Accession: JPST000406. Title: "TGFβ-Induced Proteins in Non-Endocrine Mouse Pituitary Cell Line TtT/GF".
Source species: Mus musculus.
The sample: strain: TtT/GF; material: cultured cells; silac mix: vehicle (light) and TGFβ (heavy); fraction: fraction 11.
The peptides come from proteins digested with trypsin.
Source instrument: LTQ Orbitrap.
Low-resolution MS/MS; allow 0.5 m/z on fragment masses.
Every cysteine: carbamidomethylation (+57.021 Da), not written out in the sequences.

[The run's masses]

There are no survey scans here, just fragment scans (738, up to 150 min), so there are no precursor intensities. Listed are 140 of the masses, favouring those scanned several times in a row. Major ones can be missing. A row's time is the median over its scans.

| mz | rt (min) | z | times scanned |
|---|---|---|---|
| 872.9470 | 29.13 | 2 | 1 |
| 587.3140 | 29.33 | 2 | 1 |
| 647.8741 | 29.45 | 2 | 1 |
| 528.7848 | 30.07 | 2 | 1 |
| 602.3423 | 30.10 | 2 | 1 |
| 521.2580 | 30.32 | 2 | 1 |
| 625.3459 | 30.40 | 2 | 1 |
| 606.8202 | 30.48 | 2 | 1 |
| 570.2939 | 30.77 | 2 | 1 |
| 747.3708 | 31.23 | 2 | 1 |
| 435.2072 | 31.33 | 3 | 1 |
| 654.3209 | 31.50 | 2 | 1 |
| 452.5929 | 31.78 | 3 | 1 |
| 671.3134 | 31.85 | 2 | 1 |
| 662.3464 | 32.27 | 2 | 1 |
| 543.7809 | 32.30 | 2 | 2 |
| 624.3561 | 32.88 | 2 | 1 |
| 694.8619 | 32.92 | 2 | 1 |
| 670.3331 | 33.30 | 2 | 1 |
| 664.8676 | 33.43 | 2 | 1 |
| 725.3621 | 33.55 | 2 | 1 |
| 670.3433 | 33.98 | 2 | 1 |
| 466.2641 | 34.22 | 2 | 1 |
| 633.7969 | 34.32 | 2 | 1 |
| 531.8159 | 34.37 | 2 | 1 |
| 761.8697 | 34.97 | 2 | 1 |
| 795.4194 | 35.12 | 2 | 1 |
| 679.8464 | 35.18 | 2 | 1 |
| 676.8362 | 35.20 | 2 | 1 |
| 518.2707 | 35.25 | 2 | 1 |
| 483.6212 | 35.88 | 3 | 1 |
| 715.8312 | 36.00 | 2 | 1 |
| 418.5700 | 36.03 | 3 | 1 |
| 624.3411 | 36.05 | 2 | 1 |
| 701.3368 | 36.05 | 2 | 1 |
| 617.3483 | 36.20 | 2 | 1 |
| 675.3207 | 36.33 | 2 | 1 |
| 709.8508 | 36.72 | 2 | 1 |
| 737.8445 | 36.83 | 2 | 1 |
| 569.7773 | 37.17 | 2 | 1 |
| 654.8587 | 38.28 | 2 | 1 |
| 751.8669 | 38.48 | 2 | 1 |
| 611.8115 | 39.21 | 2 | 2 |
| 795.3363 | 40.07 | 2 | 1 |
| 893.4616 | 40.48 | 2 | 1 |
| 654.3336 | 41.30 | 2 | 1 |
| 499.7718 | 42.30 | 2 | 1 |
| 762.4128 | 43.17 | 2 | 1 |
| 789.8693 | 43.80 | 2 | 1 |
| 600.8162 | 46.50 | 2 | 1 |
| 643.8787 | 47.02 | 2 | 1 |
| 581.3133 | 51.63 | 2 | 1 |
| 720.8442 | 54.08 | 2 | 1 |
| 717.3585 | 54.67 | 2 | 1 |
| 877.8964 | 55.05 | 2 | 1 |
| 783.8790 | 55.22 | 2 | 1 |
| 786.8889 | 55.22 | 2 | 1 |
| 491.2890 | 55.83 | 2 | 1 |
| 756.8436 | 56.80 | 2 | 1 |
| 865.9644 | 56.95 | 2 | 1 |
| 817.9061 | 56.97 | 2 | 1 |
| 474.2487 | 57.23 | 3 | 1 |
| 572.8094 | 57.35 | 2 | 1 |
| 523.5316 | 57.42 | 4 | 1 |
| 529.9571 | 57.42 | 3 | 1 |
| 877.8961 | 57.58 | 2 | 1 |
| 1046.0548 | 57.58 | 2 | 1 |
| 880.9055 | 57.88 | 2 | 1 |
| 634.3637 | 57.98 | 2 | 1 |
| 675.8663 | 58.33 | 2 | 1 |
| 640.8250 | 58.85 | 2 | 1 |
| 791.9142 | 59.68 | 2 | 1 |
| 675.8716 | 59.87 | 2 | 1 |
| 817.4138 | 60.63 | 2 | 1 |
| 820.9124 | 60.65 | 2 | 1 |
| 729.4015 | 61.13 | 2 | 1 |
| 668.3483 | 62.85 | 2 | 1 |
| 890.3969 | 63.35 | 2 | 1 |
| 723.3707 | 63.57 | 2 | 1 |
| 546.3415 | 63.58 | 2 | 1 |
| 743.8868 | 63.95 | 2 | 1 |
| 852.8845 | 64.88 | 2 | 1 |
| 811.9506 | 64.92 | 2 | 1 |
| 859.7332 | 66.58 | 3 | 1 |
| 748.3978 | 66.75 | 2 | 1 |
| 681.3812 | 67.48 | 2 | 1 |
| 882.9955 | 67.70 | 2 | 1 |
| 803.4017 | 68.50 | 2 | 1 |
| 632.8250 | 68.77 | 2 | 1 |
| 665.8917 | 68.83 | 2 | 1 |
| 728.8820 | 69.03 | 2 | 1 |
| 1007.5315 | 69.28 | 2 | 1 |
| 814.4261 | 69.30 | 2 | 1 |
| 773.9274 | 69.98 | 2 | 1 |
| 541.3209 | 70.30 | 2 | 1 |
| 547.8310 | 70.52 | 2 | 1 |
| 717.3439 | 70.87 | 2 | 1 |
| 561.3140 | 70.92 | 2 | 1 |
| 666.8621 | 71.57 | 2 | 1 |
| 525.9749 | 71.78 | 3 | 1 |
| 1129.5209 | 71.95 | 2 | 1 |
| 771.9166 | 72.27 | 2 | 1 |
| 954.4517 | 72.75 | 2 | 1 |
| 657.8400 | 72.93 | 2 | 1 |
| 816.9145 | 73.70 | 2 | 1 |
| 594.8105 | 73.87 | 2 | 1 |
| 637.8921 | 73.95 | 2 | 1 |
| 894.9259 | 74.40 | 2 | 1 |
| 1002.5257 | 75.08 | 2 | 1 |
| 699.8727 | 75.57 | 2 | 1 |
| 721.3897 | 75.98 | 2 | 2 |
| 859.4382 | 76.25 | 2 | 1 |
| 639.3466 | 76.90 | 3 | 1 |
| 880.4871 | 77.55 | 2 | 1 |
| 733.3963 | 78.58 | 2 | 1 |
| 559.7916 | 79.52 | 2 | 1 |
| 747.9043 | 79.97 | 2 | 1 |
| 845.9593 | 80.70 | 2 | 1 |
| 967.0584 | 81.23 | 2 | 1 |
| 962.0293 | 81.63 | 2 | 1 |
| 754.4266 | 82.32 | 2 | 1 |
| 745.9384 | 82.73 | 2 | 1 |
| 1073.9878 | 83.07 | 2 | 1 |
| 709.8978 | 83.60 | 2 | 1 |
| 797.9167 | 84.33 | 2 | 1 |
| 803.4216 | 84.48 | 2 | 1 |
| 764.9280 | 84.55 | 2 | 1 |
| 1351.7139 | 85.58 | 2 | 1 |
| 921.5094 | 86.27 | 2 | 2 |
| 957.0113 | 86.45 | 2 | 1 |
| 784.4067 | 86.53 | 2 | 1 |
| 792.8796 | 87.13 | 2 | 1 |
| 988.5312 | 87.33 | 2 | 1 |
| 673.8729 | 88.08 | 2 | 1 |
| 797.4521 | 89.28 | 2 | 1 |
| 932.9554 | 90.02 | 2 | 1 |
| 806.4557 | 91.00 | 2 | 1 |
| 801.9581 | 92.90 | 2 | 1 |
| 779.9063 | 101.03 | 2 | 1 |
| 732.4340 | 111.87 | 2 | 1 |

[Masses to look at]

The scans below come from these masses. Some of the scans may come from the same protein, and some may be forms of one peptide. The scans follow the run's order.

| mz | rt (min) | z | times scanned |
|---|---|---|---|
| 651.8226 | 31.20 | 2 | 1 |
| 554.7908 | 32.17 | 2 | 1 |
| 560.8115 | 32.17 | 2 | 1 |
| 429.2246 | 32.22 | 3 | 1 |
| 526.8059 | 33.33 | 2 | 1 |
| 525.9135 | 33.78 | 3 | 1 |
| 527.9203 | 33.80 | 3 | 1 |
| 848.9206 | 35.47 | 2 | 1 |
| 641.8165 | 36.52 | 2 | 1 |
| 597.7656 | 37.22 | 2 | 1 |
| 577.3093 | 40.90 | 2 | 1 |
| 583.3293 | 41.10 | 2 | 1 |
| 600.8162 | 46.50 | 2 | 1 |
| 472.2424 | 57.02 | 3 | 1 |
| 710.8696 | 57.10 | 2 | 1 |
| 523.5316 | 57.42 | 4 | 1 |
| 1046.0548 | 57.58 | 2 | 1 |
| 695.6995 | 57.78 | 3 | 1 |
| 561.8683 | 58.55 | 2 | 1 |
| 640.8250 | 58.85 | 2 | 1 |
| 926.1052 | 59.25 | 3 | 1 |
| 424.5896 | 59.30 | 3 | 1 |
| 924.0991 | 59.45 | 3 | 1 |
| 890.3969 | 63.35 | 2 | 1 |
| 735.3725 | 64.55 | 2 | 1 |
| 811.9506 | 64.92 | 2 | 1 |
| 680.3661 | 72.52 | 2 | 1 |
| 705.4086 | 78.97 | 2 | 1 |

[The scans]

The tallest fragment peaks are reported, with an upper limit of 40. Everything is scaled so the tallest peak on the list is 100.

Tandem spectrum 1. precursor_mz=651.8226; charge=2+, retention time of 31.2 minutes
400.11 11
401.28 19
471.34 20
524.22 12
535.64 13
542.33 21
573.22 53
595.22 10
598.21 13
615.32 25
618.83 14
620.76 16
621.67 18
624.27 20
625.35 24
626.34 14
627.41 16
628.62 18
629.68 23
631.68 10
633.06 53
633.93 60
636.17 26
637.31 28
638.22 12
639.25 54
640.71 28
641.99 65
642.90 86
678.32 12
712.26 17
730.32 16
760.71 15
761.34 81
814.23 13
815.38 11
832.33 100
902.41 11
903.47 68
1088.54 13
Peak assignments:
ion	m/z
y3 +GYR[Label:13C(6)]	401.28
y5 +GD	573.22
y7 +TS	761.34
y8 +A	832.33
y9 +A	903.47
y11 +NA	1088.54
y12++ +T	595.22
b4	400.11
b5 +A	471.34
b6 +A	542.33
b8 +TS	730.32
b10 +GD	902.41
b6-H2O	524.22
b7-H2O	625.35
b8-H2O	712.26
a7	615.32
parent-H2O++	642.90
First choice: LTNAAATSGDGYR[Label:13C(6)]
Probability: 0.99
Source protein: Prolyl 3-hydroxylase 1 (P3h1, Q3V1T4)

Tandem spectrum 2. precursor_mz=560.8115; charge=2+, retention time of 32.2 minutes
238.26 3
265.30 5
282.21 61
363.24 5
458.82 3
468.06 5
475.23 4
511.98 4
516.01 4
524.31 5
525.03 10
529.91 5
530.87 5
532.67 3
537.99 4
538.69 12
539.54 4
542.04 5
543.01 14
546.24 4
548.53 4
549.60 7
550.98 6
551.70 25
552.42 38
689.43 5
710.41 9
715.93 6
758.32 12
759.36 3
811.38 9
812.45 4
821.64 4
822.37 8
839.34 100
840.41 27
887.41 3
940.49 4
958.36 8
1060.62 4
Peak assignments:
ion	m/z
y2 +TR[Label:13C(6)]	282.21
y6	758.32
y7 +E	887.41
y8 +A	958.36
b3 +R[Label:13C(6)]AE	363.24
b6 +FTV	710.41
b7 +E	839.34
b7-NH3	822.37
a7	811.38
parent-H2O++	551.70
y6 isotope	759.36
b7 isotope	840.41
First choice: R[Label:13C(6)]AEFTVETR[Label:13C(6)]
Probability: 0.99
Source protein: Filamin-A (Flna, Q8BTM8)

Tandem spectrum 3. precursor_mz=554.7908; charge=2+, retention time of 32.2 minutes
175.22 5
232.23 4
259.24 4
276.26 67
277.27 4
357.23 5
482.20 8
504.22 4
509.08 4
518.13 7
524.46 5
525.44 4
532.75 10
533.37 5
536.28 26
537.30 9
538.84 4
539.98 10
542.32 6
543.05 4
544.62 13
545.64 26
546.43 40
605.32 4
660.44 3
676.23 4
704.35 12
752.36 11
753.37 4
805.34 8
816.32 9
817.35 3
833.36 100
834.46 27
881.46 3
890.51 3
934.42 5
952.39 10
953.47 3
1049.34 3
Peak assignments:
ion	m/z
y1 +R	175.22
y2 +T	276.26
y6	752.36
y7 +E	881.46
y8 +A	952.39
b3 +RAE	357.23
b6 +FTV	704.35
b7 +E	833.36
y2-NH3	259.24
b7-NH3	816.32
a7	805.34
parent-H2O++	545.64
y6 isotope	753.37
b7-NH3 isotope	817.35
b7 isotope	834.46
y8 isotope	953.47
First choice: RAEFTVETR
Probability: 0.99
Source protein: Filamin-A (Flna, Q8BTM8)

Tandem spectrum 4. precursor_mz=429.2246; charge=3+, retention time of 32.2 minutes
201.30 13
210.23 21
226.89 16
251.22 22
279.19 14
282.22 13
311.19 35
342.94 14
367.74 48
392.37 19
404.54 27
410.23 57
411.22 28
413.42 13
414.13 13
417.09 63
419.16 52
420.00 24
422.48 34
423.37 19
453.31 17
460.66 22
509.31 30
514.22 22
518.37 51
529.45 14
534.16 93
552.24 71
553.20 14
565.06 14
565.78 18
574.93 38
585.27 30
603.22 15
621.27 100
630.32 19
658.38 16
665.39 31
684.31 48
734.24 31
Peak assignments:
ion	m/z
y2 +TR[Label:13C(6)]	282.22
y3 +H	419.16
y3++	210.23
y4 +D	534.16
y5 +S	621.27
y5++	311.19
y6 +L	734.24
y6++	367.74
y7++ +V	417.09
y8++ +S	460.66
y9++ +D	518.37
y10++ +L	574.93
b2 +HL	251.22
b4 +DS	453.31
b5 +V	552.24
b6 +L	665.39
First choice: HLDSVLSDHTR[Label:13C(6)]
Probability: 0.99
Source protein: WASH complex subunit 4 (Washc4, Q3UMB9)

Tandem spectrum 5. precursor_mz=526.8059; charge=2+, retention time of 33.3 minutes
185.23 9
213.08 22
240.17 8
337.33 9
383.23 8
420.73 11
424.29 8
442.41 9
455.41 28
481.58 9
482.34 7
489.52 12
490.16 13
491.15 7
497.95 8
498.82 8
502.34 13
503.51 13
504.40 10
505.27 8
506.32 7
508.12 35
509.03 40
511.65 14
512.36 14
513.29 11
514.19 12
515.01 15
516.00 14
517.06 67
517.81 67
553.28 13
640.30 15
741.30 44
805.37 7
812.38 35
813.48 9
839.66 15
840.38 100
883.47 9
Peak assignments:
ion	m/z
y4	424.29
y5 +E	553.28
y6 +S	640.30
y7 +T	741.30
y8 +V	840.38
y8++	420.73
b2 +VI	213.08
a2	185.23
parent-H2O++	517.81
First choice: VIVTSESGVR[Label:13C(6)]
Probability: 0.99
Source protein: Tubulin--tyrosine ligase-like protein 12 (Ttll12, Q3UDE2)

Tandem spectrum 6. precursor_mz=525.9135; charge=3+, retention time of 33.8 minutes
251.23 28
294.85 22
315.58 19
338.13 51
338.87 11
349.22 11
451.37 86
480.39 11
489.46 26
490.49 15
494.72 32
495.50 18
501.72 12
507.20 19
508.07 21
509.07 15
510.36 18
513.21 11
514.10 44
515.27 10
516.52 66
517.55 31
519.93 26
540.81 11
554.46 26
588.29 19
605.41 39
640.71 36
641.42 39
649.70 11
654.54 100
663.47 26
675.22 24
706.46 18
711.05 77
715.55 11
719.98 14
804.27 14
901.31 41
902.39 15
Peak assignments:
ion	m/z
y3 +AMK	349.22
y5 +YE	641.42
y6 +Y	804.27
y7 +P	901.31
y8++ +S	494.72
y11++ +AEH	663.47
y12++ +L	719.98
y12+++	480.39
b2 +HL	251.23
b5 +AEH	588.29
b5++	294.85
b6 +S	675.22
b6++	338.13
b11++	649.70
b12++ +M	715.55
y9-H2O++	554.46
b9-H2O++	540.81
b10-H2O++	605.41
b12-H2O++	706.46
y7++ or b4	451.37
y7 isotope	902.39
First choice: HLAEHSPYYEAMK
Probability: 0.99
Source protein: Heat shock protein 75 kDa, mitochondrial (Trap1, Q9CQN1)

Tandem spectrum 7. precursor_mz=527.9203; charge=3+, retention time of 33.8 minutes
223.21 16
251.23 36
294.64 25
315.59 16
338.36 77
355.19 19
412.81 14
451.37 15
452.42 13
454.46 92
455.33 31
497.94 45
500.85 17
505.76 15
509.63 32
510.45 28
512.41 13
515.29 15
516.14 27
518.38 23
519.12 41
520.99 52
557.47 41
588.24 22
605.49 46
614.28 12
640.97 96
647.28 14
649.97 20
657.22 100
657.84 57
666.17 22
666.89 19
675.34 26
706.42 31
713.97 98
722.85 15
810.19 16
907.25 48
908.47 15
Relative to scan 6, this peptide measures about 6.02 Da heavier. The peaks in common include scan 6's b2, b5, b5++, b6, b6++ and b11++. Moved by the same mass, divided by the ion's charge: that scan's y3 to 355.19, y5 to 647.28, y8++ to 497.94, y11++ to 666.17, y12++ to 722.85.
Peak assignments:
ion	m/z
y3 +AMK[Label:13C(6)]	355.19
y5 +YE	647.28
y7++ +PY	454.46
y8++ +S	497.94
y11++ +AEH	666.17
y12++ +L	722.85
b2 +HL	251.23
b5 +AEH	588.24
b5++	294.64
b6 +S	675.34
b6++	338.36
b10++	614.28
b11++ +A	649.97
b10-H2O++	605.49
b11-H2O++	640.97
b12-H2O++	706.42
a2	223.21
First choice: HLAEHSPYYEAMK[Label:13C(6)]
Probability: 0.99
Source protein: Heat shock protein 75 kDa, mitochondrial (Trap1, Q9CQN1)

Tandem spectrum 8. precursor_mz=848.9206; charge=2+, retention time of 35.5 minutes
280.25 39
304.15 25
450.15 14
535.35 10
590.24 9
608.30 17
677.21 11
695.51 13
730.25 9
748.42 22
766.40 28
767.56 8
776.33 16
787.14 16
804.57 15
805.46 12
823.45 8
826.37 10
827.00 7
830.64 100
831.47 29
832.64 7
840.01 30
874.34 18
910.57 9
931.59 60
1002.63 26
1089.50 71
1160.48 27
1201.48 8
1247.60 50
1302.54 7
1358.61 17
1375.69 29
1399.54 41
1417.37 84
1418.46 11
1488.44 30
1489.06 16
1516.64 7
Peak assignments:
ion	m/z
y2 +VR[Label:13C(6)]	280.25
y6	730.25
y7 +G	787.14
y8 +S	874.34
y9 +G	931.59
y10 +A	1002.63
y11 +S	1089.50
y12 +A	1160.48
y13 +S	1247.60
y14 +Q	1375.69
y15 +L	1488.44
b4	450.15
b6 +SA	608.30
b7 +S	695.51
b8 +A	766.40
b9 +G	823.45
b10 +S	910.57
b13 +GSF	1201.48
b14 +T	1302.54
b15 +D	1417.37
b16 +V	1516.64
y14-NH3	1358.61
b3-H2O	304.15
b6-H2O	590.24
b7-H2O	677.21
b8-H2O	748.42
b15-H2O	1399.54
parent-H2O++	840.01
b8 isotope	767.56
b15 isotope	1418.46
First choice: HALQSASAGSGSFTDVR[Label:13C(6)]
Probability: 0.99
Source protein: Fibronectin (Fn1, P11276)

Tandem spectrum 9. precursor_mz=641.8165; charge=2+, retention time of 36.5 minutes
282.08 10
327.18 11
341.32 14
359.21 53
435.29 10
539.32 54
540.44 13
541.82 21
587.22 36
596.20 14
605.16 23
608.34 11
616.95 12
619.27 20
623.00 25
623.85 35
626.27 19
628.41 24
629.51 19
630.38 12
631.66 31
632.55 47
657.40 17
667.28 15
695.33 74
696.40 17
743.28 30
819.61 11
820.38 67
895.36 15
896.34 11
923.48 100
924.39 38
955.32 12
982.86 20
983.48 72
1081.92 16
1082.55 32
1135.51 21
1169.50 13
Peak assignments:
ion	m/z
y3 +SSK[Label:13C(6)]	327.18
y6 +NES	657.40
y7 +Y	820.38
y8 +Y	983.48
y9 +V	1082.55
y9++	541.82
y10 +S	1169.50
b5	626.27
b5-H2O	608.34
a4	435.29
parent-H2O++	632.55
First choice: ISVYYNESSSK[Label:13C(6)]
Probability: 0.99
Source protein: Tubulin beta-6 chain (Tubb6, Q922F4)

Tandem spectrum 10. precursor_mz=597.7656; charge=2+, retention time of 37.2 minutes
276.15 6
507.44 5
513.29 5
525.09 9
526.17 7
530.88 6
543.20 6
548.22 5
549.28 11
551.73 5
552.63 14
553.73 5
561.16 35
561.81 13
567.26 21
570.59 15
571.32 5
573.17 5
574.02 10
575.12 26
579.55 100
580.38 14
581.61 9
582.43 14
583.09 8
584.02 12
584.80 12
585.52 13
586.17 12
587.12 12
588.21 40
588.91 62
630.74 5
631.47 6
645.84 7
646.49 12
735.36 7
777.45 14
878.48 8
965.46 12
Peak assignments:
ion	m/z
y6	646.49
y7 +M	777.45
y8 +T	878.48
y9 +S	965.46
b5	549.28
y5-H2O	571.32
parent-H2O++	588.91
First choice: DNSTMGYMAAK[Label:13C(6)]
Probability: 0.99
Source protein: Heat shock protein HSP 90-alpha (Hsp90aa1, P07901)

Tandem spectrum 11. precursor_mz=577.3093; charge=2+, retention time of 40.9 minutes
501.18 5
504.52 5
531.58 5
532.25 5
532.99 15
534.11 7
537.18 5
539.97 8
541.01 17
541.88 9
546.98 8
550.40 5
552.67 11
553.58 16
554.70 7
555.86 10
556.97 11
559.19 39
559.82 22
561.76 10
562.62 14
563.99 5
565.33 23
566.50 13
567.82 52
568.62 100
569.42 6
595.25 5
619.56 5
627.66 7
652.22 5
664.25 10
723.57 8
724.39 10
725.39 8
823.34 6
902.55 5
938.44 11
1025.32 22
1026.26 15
Peak assignments:
ion	m/z
y5	595.25
y6 +E	724.39
y7 +V	823.34
y8 +D	938.44
y9 +S	1025.32
b5	559.19
b8-H2O	902.55
parent-H2O++	568.62
y9 isotope	1026.26
First choice: KSDVETIFSK
Probability: 0.98
Source protein: RNA-binding protein Raly (Raly, Q64012)

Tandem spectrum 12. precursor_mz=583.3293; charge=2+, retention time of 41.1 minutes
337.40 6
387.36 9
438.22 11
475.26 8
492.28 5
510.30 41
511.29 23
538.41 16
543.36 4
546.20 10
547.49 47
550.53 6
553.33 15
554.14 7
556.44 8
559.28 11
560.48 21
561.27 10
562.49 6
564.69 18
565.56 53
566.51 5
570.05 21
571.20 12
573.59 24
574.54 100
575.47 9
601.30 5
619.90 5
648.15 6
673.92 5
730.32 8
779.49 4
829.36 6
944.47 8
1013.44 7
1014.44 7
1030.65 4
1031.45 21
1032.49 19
Peak assignments:
ion	m/z
y3 +FSK[Label:13C(6)]	387.36
y5 +TI	601.30
y6 +E	730.32
y7 +V	829.36
y8 +D	944.47
y9 +S	1031.45
b3 +K[Label:13C(6)]SD	337.40
b5 +VE	565.56
b7 +TI	779.49
y9-NH3	1014.44
parent-H2O++	574.54
b5 isotope	566.51
First choice: K[Label:13C(6)]SDVETIFSK[Label:13C(6)]
Probability: 0.99
Source protein: RNA-binding protein Raly (Raly, Q64012)

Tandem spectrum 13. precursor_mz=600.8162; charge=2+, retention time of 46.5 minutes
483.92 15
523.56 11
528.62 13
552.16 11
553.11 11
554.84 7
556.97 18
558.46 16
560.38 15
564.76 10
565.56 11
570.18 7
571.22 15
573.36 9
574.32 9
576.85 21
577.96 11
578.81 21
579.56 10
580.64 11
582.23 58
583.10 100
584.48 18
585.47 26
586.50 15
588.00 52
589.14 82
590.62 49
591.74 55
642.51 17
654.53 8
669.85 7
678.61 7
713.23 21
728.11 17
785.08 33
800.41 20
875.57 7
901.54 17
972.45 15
Peak assignments:
ion	m/z
y6	642.51
y7 +A	713.23
y8 +S	800.41
y9 +T	901.54
y10 +A	972.45
parent-H2O++	591.74
First choice: IDATSASMLASK[Label:13C(6)]
Probability: 0.85
Source protein: Protein disulfide-isomerase A4 (Pdia4, P08003)

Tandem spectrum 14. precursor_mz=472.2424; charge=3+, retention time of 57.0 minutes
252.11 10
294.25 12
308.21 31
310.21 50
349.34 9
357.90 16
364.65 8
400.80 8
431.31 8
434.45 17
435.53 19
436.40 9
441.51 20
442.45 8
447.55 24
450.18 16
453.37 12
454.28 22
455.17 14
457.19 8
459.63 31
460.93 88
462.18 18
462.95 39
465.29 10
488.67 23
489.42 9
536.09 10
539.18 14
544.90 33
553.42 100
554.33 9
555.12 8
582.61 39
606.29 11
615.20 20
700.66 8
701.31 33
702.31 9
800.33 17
Peak assignments:
ion	m/z
y2 +YK	310.21
y5 +FDE	701.31
y6 +V	800.33
y6++	400.80
y9++ +LLH	582.61
y10+++ +H	434.45
b2 +NH	252.11
b5 +LLH	615.20
b5++	308.21
b6++ +V	357.90
b7++ +F	431.31
b8++ +D	488.67
b9++ +E	553.42
y5 isotope	702.31
First choice: NHLLHVFDEYK
Probability: 0.98
Source protein: Annexin A4 (Anxa4, P97429)

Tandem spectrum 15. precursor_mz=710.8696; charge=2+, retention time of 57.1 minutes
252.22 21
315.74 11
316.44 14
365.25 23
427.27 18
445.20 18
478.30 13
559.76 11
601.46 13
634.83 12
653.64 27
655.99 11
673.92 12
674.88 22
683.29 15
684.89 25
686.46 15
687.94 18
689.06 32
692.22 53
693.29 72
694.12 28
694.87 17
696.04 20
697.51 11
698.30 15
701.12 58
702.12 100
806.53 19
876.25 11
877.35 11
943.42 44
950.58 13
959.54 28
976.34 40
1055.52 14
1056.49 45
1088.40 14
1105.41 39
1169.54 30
Peak assignments:
ion	m/z
y3 +EYK[Label:13C(6)]	445.20
y6 +VFD	806.53
y7 +H	943.42
y8 +L	1056.49
y9 +L	1169.54
b2 +NH	252.22
b3 +L	365.25
b4 +L	478.30
b8	976.34
b9 +E	1105.41
b10++ +Y	634.83
y3-H2O	427.27
b8-NH3	959.54
b9-NH3	1088.40
parent-H2O++	702.12
First choice: NHLLHVFDEYK[Label:13C(6)]
Probability: 0.99
Source protein: Annexin A4 (Anxa4, P97429)

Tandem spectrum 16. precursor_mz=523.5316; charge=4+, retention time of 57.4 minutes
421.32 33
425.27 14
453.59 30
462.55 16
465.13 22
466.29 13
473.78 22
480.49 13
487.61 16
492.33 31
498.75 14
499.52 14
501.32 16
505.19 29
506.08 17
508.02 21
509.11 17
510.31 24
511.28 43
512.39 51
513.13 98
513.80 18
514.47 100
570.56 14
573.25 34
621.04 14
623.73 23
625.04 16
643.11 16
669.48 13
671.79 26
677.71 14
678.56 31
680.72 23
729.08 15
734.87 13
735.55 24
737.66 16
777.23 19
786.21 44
Peak assignments:
ion	m/z
y9++	573.25
y10++ +T	623.73
y13++ +PNN	786.21
b4	421.32
b9++	473.78
y12+++ or a5	492.33
First choice: HGLLVPNNTTDQELQHIR[Label:13C(6)]
Probability: 0.65
Source protein: Eukaryotic translation initiation factor 6 (Eif6, O55135), if the peptide is right

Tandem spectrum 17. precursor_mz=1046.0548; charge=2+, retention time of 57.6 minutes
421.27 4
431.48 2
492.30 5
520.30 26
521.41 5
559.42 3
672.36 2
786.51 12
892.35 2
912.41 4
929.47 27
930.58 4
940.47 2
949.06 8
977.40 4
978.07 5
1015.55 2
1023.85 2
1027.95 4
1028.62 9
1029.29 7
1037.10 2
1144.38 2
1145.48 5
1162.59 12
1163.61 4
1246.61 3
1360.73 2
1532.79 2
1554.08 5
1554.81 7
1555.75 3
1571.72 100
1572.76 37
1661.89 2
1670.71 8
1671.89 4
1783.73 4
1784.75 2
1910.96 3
Peak assignments:
ion	m/z
y4	559.42
y5 +L	672.36
y7 +QE	929.47
y10 +TTD	1246.61
y11 +N	1360.73
y13 +PN	1571.72
y13++	786.51
y14 +V	1670.71
y15 +L	1783.73
y15++	892.35
y16++ +L	949.06
y17++ +G	977.40
b4	421.27
b5 +V	520.30
b11	1162.59
b14 +QEL	1532.79
b17 +QHI	1910.96
y7-NH3	912.41
y13-NH3	1554.81
b11-H2O	1144.38
a5	492.30
b5 isotope	521.41
y7 isotope	930.58
b11 isotope	1163.61
y13-NH3 isotope	1555.75
y13 isotope	1572.76
y14 isotope	1671.89
y15 isotope	1784.75
First choice: HGLLVPNNTTDQELQHIR[Label:13C(6)]
Probability: 0.99
Source protein: Eukaryotic translation initiation factor 6 (Eif6, O55135)

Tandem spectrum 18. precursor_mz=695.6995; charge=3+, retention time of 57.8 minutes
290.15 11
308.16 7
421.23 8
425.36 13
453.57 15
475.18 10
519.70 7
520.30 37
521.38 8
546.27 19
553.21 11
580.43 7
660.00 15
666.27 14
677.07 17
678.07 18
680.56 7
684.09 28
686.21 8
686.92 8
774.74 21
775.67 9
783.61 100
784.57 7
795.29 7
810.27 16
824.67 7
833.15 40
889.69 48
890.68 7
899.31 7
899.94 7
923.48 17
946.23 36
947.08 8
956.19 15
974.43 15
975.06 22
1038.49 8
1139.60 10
Relative to scan 17, the neutral mass is about 6.02 Da lighter. Recurring here: scan 17's b4 and b5. Moved by the same mass, divided by the ion's charge: that scan's y4 to 553.21, y5 to 666.27, y7 to 923.48, y13++ to 783.61, y15++ to 889.69.
Peak assignments:
ion	m/z
y3 +HIR	425.36
y4 +Q	553.21
y5 +L	666.27
y6 +E	795.29
y7 +Q	923.48
y8 +D	1038.49
y8++	519.70
y9 +T	1139.60
y11++ +NT	678.07
y13++ +PN	783.61
y14++ +V	833.15
y15++ +L	889.69
y16++ +L	946.23
y17++ +G	974.43
b3 +HGL	308.16
b4 +L	421.23
b5 +V	520.30
b16++	899.31
b17++ +I	956.19
b3-H2O	290.15
b5 isotope	521.38
First choice: HGLLVPNNTTDQELQHIR
Probability: 0.99
Source protein: Eukaryotic translation initiation factor 6 (Eif6, O55135)

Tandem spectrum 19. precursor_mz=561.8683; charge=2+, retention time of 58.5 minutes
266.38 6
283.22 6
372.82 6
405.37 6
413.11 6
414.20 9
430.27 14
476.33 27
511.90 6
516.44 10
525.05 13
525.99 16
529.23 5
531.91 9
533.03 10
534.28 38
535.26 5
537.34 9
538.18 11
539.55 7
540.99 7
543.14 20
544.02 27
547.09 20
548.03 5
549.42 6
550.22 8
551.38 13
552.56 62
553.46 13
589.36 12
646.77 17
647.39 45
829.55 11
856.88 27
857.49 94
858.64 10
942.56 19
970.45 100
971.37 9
Peak assignments:
ion	m/z
y2 +IK[Label:13C(6)]	266.38
y4 +PL	476.33
y5 +I	589.36
b3 +R[Label:13C(6)]LE	405.37
b4 +E	534.28
b5 +I	647.39
b6++ +P	372.82
b7 +L	857.49
b8 +I	970.45
a7 or y7-H2O	829.55
y8-H2O or a8	942.56
parent-H2O++	552.56
b4 isotope	535.26
b7 isotope	858.64
b8 isotope	971.37
First choice: R[Label:13C(6)]LEEIPLIK[Label:13C(6)]
Probability: 0.99
Source protein: Eukaryotic translation initiation factor 3 subunit A (Eif3a, P23116)

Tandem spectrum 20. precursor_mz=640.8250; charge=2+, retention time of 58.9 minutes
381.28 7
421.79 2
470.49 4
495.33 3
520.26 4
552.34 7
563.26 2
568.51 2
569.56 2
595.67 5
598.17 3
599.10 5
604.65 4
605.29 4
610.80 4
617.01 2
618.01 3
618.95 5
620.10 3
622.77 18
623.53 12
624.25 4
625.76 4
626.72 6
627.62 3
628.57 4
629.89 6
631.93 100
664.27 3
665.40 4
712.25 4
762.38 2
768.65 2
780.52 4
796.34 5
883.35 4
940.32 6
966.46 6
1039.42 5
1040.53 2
Peak assignments:
ion	m/z
y3 +PMK[Label:13C(6)]	381.28
y4 +N	495.33
y5 +G	552.34
y6 +L	665.40
y7 +D	780.52
y8 +C	940.32
y9 +V	1039.42
y7-H2O	762.38
b8-NH3	883.35
parent-H2O++	631.93
y9 isotope	1040.53
First choice: QLVCDLGNPMK[Label:13C(6)]
Probability: 0.99
Source protein: Integrin alpha-5 (Itga5, P11688)

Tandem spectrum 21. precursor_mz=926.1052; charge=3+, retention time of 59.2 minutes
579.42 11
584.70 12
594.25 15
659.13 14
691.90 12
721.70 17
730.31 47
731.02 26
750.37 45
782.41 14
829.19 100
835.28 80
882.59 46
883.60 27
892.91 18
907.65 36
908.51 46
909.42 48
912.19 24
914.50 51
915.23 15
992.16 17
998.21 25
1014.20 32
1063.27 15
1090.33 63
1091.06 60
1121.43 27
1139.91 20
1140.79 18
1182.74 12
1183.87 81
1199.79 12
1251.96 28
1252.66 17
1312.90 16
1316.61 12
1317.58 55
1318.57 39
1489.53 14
Peak assignments:
ion	m/z
y6	750.37
y9 +GQW	1121.43
y11 +PV	1317.58
y13 +GD	1489.53
y16++ +TGH	892.91
y18++ +PL	998.21
y20++ +GQ	1090.33
y21++ +V	1139.91
y22++ +S	1183.87
y23++ +H	1251.96
y23+++	835.28
b7	782.41
b14++	730.31
b19++	1014.20
b22++ +PCN	1199.79
b24++ +PE	1312.90
y11 isotope	1318.57
First choice: CLHSVGQPLTGHGDPVGQWPCNPEK[Label:13C(6)]
Probability: 0.99
Source protein: Phosphoenolpyruvate carboxykinase [GTP], mitochondrial (Pck2, Q8BH04)

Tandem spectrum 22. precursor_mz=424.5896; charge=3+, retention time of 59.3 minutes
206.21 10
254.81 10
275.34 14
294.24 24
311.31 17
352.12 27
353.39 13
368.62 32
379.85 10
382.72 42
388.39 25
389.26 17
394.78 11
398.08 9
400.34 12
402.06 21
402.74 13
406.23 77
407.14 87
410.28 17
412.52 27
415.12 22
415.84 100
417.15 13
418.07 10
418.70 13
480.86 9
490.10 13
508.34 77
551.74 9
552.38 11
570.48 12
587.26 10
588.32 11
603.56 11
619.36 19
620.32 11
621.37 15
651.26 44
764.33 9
Peak assignments:
ion	m/z
y2 +IR[Label:13C(6)]	294.24
y3 +L	407.14
y4 +T	508.34
y4++	254.81
y5 +I	621.37
y5++	311.31
b5	651.26
b6 +I	764.33
b6++	382.72
b8-H2O++ or y8-H2O++	480.86
y8++ or b8++	490.10
parent-H2O+++	418.70
First choice: MR[Label:13C(6)]EEVITLIR[Label:13C(6)]
Probability: 0.99
Source protein: Ras GTPase-activating-like protein IQGAP1 (Iqgap1, Q9JKF1)

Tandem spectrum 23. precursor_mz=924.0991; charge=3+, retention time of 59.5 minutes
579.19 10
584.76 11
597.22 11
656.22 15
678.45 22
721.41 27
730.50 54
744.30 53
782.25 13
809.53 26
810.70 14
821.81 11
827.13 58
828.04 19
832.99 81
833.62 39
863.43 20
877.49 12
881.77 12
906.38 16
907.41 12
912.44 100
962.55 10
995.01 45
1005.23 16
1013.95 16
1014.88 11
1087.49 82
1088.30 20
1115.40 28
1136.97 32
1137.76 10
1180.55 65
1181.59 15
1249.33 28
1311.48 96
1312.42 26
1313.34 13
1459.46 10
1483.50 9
Relative to scan 21, the neutral mass is about 6.02 Da lighter. Shared peaks include scan 21's b7, b14++ and b19++. Moved by the same mass, divided by the ion's charge: that scan's y6 to 744.30, y9 to 1115.40, y11 to 1311.48, y13 to 1483.50, y18++ to 995.01.
Peak assignments:
ion	m/z
y6	744.30
y9 +GQW	1115.40
y11 +PV	1311.48
y11++	656.22
y13 +GD	1483.50
y18++	995.01
y20++ +GQ	1087.49
y21++ +V	1136.97
y22++ +S	1180.55
y23++ +H	1249.33
b5	597.22
b7 +GQ	782.25
b14	1459.46
b14++	730.50
b19++	1013.95
b5-H2O	579.19
b14-H2O++	721.41
y11 isotope	1312.42
First choice: CLHSVGQPLTGHGDPVGQWPCNPEK
Probability: 0.90
Source protein: Phosphoenolpyruvate carboxykinase [GTP], mitochondrial (Pck2, Q8BH04)

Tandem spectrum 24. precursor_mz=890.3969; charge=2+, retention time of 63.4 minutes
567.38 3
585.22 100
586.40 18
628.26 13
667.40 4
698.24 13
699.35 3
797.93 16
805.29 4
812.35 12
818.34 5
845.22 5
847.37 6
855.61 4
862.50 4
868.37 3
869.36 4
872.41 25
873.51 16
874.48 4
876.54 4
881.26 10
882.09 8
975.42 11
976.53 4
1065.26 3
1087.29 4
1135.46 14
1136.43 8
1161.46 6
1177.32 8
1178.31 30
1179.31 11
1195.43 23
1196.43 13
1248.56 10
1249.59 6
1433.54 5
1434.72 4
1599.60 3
Peak assignments:
ion	m/z
y5	585.22
y6 +L	698.24
y7 +N	812.35
y8 +Y	975.42
y9 +C	1135.46
y10 +L	1248.56
y12 +GQ	1433.54
b7	805.29
b10 +YNL	1195.43
b14	1599.60
b6-NH3	628.26
b9-NH3	1065.26
b10-H2O	1177.32
b10-NH3	1178.31
parent-H2O++	881.26
y5 isotope	586.40
y6 isotope	699.35
y8 isotope	976.53
y9 isotope	1136.43
b10-NH3 isotope	1179.31
b10 isotope	1196.43
y10 isotope	1249.59
y12 isotope	1434.72
First choice: CGEGQLCYNLPGSYR[Label:13C(6)]
Probability: 0.99
Source protein: Fibulin-2 (Fbln2, P37889)

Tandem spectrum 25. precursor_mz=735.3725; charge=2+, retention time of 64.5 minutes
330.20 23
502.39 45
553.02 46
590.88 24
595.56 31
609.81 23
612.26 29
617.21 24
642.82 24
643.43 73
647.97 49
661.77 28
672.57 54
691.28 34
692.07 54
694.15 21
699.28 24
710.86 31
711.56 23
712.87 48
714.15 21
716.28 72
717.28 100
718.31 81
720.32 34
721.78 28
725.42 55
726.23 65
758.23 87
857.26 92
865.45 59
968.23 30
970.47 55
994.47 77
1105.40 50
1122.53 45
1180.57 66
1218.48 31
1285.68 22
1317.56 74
Peak assignments:
ion	m/z
y4	502.39
y5 +D	617.21
y7 +FT	865.45
y8 +E	994.47
y9 +Q	1122.53
y10 +Y	1285.68
y10++	643.43
y11++ +P	692.07
b8	968.23
b9 +H	1105.40
b10 +L	1218.48
b10++	609.81
b11 +V	1317.56
b3-H2O	330.20
parent-H2O++	726.23
First choice: SPYQEFTDHLVK[Label:13C(6)]
Probability: 0.99
Source protein: Small ribosomal subunit protein uS5 (Rps2, P25444)

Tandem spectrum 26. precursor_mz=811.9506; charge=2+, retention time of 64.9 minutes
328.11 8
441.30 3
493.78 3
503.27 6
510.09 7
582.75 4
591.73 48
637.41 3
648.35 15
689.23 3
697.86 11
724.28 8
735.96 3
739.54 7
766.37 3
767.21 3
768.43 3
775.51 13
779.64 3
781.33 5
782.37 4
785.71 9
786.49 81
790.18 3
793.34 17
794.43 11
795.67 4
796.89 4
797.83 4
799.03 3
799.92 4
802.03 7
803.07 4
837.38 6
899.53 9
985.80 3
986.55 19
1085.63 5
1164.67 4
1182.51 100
Peak assignments:
ion	m/z
y4	503.27
y6 +GE	689.23
y7 +P	786.49
y8 +L	899.53
y9 +S	986.55
y9++	493.78
y10 +V	1085.63
y11 +P	1182.51
y11++	591.73
y12++ +L	648.35
y13++ +V	697.86
b3 +VEV	328.11
b4 +L	441.30
b6 +PV	637.41
b7 +S	724.28
b8 +L	837.38
y11-H2O	1164.67
First choice: VEVLPVSLPGEHGQR[Label:13C(6)]
Probability: 0.99
Source protein: Fibronectin (Fn1, P11276)

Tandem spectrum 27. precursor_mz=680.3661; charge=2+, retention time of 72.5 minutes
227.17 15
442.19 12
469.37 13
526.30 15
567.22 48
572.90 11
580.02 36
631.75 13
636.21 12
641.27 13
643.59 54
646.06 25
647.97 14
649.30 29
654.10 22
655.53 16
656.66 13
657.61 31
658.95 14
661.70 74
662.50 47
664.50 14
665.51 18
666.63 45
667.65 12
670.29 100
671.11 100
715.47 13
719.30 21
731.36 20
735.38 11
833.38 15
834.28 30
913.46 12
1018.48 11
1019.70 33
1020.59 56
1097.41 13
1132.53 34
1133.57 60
Peak assignments:
ion	m/z
y4	469.37
y6 +SY	719.30
y7 +D	834.28
y8 +W	1020.59
y9 +I	1133.57
y9++	567.22
b2 +LI	227.17
b4 +IW	526.30
b5 +D	641.27
parent-H2O++	671.11
First choice: LIIWDSYTTNK[Label:13C(6)]
Probability: 0.99
Source protein: Guanine nucleotide-binding protein G(I)/G(S)/G(T) subunit beta-2 (Gnb2, P62880) (or a close relative)

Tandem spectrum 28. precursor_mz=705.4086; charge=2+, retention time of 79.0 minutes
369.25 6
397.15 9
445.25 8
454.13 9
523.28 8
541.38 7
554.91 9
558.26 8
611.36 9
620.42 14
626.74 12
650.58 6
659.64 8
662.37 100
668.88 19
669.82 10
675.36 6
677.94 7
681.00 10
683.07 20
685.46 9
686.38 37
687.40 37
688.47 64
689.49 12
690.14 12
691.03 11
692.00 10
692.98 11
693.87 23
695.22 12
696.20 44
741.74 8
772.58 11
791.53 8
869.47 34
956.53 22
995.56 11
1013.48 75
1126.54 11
Peak assignments:
ion	m/z
y3 +TYR[Label:13C(6)]	445.25
y4 +L	558.26
y7 +PVD	869.47
y8 +S	956.53
y9 +G	1013.48
y10 +I	1126.54
b4	397.15
b5 +G	454.13
y9-H2O	995.56
y10-H2O++	554.91
y11-H2O++	611.36
b6-H2O	523.28
a4	369.25
y11++ or b7-H2O	620.42
parent-H2O++	696.20
First choice: VALIGSPVDLTYR[Label:13C(6)]
Probability: 0.99
Source protein: NADH-ubiquinone oxidoreductase 75 kDa subunit, mitochondrial (Ndufs1, Q91VD9)

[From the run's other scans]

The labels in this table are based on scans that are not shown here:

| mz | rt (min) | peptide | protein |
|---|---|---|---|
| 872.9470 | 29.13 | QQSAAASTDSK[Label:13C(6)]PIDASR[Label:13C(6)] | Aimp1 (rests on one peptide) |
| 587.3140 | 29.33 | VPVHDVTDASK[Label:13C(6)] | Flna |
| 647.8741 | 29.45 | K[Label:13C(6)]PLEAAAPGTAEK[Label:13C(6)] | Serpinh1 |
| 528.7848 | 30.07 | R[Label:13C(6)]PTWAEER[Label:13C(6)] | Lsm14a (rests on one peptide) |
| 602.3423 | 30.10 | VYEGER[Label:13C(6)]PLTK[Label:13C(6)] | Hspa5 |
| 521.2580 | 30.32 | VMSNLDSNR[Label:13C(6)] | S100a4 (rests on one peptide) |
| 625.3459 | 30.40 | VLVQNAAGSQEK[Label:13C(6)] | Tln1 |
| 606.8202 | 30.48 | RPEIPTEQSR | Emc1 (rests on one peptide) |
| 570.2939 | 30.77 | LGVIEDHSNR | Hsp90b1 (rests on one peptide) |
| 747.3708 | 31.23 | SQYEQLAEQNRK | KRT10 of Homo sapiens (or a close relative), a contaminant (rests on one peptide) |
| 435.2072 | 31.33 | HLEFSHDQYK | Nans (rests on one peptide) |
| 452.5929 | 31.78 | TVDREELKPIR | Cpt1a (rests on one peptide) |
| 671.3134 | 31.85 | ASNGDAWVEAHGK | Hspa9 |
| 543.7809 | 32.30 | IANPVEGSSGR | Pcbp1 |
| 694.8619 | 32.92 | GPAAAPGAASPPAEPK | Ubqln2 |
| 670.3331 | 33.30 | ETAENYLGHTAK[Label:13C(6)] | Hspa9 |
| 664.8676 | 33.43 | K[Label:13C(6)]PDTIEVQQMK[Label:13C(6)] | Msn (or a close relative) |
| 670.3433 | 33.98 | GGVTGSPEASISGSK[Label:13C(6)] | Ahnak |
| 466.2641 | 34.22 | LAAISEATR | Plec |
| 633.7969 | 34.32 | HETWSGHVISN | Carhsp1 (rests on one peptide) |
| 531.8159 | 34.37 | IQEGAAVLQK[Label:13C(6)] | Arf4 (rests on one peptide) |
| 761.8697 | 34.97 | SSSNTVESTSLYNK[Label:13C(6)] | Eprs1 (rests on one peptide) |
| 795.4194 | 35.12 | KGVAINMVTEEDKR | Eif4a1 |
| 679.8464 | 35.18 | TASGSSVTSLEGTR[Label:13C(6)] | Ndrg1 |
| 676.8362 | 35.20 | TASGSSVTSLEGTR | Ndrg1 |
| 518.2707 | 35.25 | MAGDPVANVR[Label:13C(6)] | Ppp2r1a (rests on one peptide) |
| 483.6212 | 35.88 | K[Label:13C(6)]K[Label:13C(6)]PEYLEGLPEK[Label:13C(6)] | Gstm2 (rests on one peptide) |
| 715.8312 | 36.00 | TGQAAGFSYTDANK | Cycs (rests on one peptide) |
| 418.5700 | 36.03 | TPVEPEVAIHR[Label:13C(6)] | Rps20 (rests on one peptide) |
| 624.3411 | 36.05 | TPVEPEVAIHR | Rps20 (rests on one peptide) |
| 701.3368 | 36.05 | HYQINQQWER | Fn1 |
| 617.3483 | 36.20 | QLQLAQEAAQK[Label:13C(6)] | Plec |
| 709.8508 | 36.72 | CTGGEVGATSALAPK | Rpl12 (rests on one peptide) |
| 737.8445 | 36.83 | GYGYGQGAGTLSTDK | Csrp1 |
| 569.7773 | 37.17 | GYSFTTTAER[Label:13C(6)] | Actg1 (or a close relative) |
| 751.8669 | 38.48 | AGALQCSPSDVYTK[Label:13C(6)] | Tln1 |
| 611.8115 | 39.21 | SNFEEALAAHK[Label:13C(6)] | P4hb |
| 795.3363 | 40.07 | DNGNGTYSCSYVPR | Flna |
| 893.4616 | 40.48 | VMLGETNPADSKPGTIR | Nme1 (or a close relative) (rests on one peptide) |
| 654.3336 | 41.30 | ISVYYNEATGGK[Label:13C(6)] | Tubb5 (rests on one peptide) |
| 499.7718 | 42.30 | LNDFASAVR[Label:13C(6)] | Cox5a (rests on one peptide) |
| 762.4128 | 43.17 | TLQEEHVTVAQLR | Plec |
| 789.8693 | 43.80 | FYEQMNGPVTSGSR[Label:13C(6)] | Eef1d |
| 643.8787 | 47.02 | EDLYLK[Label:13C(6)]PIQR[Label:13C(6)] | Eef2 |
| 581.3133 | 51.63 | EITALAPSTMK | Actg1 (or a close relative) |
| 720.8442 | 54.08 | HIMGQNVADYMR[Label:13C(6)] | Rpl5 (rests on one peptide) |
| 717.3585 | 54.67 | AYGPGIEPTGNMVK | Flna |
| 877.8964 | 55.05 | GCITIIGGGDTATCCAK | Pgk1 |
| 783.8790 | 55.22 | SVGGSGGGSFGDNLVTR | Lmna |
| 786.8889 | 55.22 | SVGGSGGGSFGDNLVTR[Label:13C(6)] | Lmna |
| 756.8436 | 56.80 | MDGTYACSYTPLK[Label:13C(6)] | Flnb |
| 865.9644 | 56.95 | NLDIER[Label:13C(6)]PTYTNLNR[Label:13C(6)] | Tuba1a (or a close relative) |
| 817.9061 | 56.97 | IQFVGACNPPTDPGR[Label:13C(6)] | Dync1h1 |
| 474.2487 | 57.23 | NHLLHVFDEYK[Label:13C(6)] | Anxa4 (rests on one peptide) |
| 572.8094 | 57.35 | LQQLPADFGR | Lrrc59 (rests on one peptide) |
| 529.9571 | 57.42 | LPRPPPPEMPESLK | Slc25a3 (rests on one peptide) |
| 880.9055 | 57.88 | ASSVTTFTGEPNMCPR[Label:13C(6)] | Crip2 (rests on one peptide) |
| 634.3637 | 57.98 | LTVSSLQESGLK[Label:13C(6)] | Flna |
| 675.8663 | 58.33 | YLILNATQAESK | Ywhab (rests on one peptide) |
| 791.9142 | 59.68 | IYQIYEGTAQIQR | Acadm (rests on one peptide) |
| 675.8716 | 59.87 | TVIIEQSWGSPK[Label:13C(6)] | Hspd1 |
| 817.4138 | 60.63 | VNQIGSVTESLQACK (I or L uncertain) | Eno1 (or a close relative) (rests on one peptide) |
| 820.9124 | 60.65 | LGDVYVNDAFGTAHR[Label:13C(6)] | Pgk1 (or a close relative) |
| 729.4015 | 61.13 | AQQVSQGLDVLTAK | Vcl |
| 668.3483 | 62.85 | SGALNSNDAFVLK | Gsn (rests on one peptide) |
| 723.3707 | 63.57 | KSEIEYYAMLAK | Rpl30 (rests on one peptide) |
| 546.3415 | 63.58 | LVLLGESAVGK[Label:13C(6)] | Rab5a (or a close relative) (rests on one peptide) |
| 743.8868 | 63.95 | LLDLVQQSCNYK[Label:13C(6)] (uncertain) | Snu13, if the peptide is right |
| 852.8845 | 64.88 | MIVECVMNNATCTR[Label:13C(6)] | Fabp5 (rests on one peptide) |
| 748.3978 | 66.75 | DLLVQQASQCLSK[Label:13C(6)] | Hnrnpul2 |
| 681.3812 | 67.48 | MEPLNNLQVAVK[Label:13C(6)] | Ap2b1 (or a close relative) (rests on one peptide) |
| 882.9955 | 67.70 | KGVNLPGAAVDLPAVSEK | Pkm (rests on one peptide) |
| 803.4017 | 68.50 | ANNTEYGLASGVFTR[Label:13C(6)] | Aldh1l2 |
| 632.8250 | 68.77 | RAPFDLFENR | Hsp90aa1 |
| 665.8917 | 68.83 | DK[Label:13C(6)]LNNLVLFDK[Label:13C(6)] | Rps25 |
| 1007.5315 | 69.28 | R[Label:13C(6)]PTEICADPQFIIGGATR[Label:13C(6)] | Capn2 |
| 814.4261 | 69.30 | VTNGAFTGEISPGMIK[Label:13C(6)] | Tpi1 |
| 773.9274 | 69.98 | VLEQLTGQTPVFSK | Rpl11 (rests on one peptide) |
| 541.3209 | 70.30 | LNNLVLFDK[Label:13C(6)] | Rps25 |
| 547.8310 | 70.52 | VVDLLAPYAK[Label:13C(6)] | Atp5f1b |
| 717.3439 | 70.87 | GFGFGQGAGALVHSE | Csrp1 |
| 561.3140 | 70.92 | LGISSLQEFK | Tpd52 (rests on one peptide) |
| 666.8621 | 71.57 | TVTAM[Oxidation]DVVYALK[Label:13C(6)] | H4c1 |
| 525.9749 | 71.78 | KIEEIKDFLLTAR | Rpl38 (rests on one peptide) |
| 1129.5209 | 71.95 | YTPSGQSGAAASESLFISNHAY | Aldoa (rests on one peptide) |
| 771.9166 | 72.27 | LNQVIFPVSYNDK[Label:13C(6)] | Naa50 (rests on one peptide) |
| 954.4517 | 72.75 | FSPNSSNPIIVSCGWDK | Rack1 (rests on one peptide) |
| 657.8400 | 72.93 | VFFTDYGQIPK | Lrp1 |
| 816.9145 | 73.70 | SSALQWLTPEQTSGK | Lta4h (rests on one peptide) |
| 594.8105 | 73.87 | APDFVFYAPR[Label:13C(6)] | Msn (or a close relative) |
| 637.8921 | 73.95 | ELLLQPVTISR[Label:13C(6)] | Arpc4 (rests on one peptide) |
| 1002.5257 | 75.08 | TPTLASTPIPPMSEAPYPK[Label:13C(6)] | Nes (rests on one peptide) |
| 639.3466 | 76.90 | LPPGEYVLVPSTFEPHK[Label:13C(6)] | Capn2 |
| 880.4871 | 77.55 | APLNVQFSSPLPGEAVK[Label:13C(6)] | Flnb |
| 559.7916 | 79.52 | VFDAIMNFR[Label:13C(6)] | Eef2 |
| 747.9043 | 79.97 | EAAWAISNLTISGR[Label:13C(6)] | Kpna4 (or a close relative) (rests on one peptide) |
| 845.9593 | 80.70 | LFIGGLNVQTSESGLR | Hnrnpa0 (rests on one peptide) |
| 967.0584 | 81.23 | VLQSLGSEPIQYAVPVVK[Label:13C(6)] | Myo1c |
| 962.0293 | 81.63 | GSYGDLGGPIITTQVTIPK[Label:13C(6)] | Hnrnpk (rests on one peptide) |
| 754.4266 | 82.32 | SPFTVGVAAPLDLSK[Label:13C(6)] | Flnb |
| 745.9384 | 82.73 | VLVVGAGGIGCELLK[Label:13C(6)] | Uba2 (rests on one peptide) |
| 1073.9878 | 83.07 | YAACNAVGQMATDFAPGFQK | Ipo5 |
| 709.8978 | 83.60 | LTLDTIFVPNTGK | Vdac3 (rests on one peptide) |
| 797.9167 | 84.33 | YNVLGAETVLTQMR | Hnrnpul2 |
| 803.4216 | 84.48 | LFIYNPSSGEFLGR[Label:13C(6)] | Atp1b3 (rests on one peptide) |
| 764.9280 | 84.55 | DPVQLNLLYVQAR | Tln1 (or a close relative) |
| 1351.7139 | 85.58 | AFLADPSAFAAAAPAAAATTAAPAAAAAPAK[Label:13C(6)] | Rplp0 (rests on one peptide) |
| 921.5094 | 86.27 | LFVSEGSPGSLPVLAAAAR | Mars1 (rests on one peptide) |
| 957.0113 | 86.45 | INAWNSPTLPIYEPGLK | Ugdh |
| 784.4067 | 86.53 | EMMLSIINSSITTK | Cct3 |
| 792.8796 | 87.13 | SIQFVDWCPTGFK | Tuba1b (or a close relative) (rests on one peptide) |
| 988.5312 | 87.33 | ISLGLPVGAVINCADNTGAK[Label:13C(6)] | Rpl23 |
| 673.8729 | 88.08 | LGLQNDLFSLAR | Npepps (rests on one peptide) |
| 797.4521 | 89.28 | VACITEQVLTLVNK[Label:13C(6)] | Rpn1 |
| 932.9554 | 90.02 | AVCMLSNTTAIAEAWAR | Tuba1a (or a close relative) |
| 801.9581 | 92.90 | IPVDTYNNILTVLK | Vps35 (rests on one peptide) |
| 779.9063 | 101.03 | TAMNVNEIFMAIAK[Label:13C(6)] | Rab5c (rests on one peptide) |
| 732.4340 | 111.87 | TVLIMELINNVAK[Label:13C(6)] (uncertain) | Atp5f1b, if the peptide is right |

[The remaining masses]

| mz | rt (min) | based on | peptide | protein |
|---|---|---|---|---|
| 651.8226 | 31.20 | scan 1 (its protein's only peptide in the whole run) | LTNAAATSGDGYR[Label:13C(6)] | P3h1 (rests on one peptide) |
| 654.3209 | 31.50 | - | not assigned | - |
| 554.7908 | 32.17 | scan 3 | RAEFTVETR | Flna |
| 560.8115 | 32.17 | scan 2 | R[Label:13C(6)]AEFTVETR[Label:13C(6)] | Flna |
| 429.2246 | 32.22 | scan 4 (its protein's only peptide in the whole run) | HLDSVLSDHTR[Label:13C(6)] | Washc4 (rests on one peptide) |
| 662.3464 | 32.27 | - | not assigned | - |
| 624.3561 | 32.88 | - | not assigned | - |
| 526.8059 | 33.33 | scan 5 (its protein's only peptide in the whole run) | VIVTSESGVR[Label:13C(6)] | Ttll12 (rests on one peptide) |
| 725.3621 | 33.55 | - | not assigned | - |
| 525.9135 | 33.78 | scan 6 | HLAEHSPYYEAMK | Trap1 |
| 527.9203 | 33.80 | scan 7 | HLAEHSPYYEAMK[Label:13C(6)] | Trap1 |
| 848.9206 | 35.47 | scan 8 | HALQSASAGSGSFTDVR[Label:13C(6)] | Fn1 |
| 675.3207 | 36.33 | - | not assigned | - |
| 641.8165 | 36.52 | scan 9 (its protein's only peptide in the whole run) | ISVYYNESSSK[Label:13C(6)] | Tubb6 (rests on one peptide) |
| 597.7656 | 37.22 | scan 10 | DNSTMGYMAAK[Label:13C(6)] | Hsp90aa1 |
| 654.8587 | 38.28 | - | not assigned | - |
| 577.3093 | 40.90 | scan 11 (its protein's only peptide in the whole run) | KSDVETIFSK | Raly (rests on one peptide) |
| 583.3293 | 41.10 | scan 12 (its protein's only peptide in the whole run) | K[Label:13C(6)]SDVETIFSK[Label:13C(6)] | Raly (rests on one peptide) |
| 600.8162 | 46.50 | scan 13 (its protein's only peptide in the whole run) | IDATSASMLASK[Label:13C(6)] | Pdia4 (rests on one peptide) |
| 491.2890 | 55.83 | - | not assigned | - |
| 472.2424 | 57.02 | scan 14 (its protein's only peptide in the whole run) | NHLLHVFDEYK | Anxa4 (rests on one peptide) |
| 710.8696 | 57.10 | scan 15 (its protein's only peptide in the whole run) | NHLLHVFDEYK[Label:13C(6)] | Anxa4 (rests on one peptide) |
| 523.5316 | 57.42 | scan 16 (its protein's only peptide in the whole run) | HGLLVPNNTTDQELQHIR[Label:13C(6)] (uncertain) | Eif6, if the peptide is right (rests on one peptide) |
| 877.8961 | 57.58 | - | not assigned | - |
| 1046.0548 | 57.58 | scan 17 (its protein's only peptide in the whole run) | HGLLVPNNTTDQELQHIR[Label:13C(6)] | Eif6 (rests on one peptide) |
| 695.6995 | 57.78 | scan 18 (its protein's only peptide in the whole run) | HGLLVPNNTTDQELQHIR | Eif6 (rests on one peptide) |
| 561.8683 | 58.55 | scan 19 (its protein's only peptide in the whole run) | R[Label:13C(6)]LEEIPLIK[Label:13C(6)] | Eif3a (rests on one peptide) |
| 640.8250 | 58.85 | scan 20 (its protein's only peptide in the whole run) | QLVCDLGNPMK[Label:13C(6)] | Itga5 (rests on one peptide) |
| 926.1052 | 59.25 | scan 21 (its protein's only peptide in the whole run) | CLHSVGQPLTGHGDPVGQWPCNPEK[Label:13C(6)] | Pck2 (rests on one peptide) |
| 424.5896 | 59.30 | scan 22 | MR[Label:13C(6)]EEVITLIR[Label:13C(6)] | Iqgap1 |
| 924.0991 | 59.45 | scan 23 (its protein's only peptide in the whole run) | CLHSVGQPLTGHGDPVGQWPCNPEK | Pck2 (rests on one peptide) |
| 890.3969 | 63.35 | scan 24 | CGEGQLCYNLPGSYR[Label:13C(6)] | Fbln2 |
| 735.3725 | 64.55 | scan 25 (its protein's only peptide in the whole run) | SPYQEFTDHLVK[Label:13C(6)] | Rps2 (rests on one peptide) |
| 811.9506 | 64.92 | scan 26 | VEVLPVSLPGEHGQR[Label:13C(6)] | Fn1 |
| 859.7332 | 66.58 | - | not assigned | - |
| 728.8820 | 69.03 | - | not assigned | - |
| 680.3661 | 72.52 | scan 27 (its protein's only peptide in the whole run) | LIIWDSYTTNK[Label:13C(6)] | Gnb2 (or a close relative) (rests on one peptide) |
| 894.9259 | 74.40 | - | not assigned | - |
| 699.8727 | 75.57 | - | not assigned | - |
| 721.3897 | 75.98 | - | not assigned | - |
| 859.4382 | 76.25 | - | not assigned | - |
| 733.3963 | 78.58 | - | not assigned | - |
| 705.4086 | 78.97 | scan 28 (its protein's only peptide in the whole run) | VALIGSPVDLTYR[Label:13C(6)] | Ndufs1 (rests on one peptide) |
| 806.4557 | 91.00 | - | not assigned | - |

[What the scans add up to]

- Scans 8 and 26: 2 peptides of Fibronectin (Fn1, P11276). These scans cover residues 274-290 and 938-952 of its 2477 residues.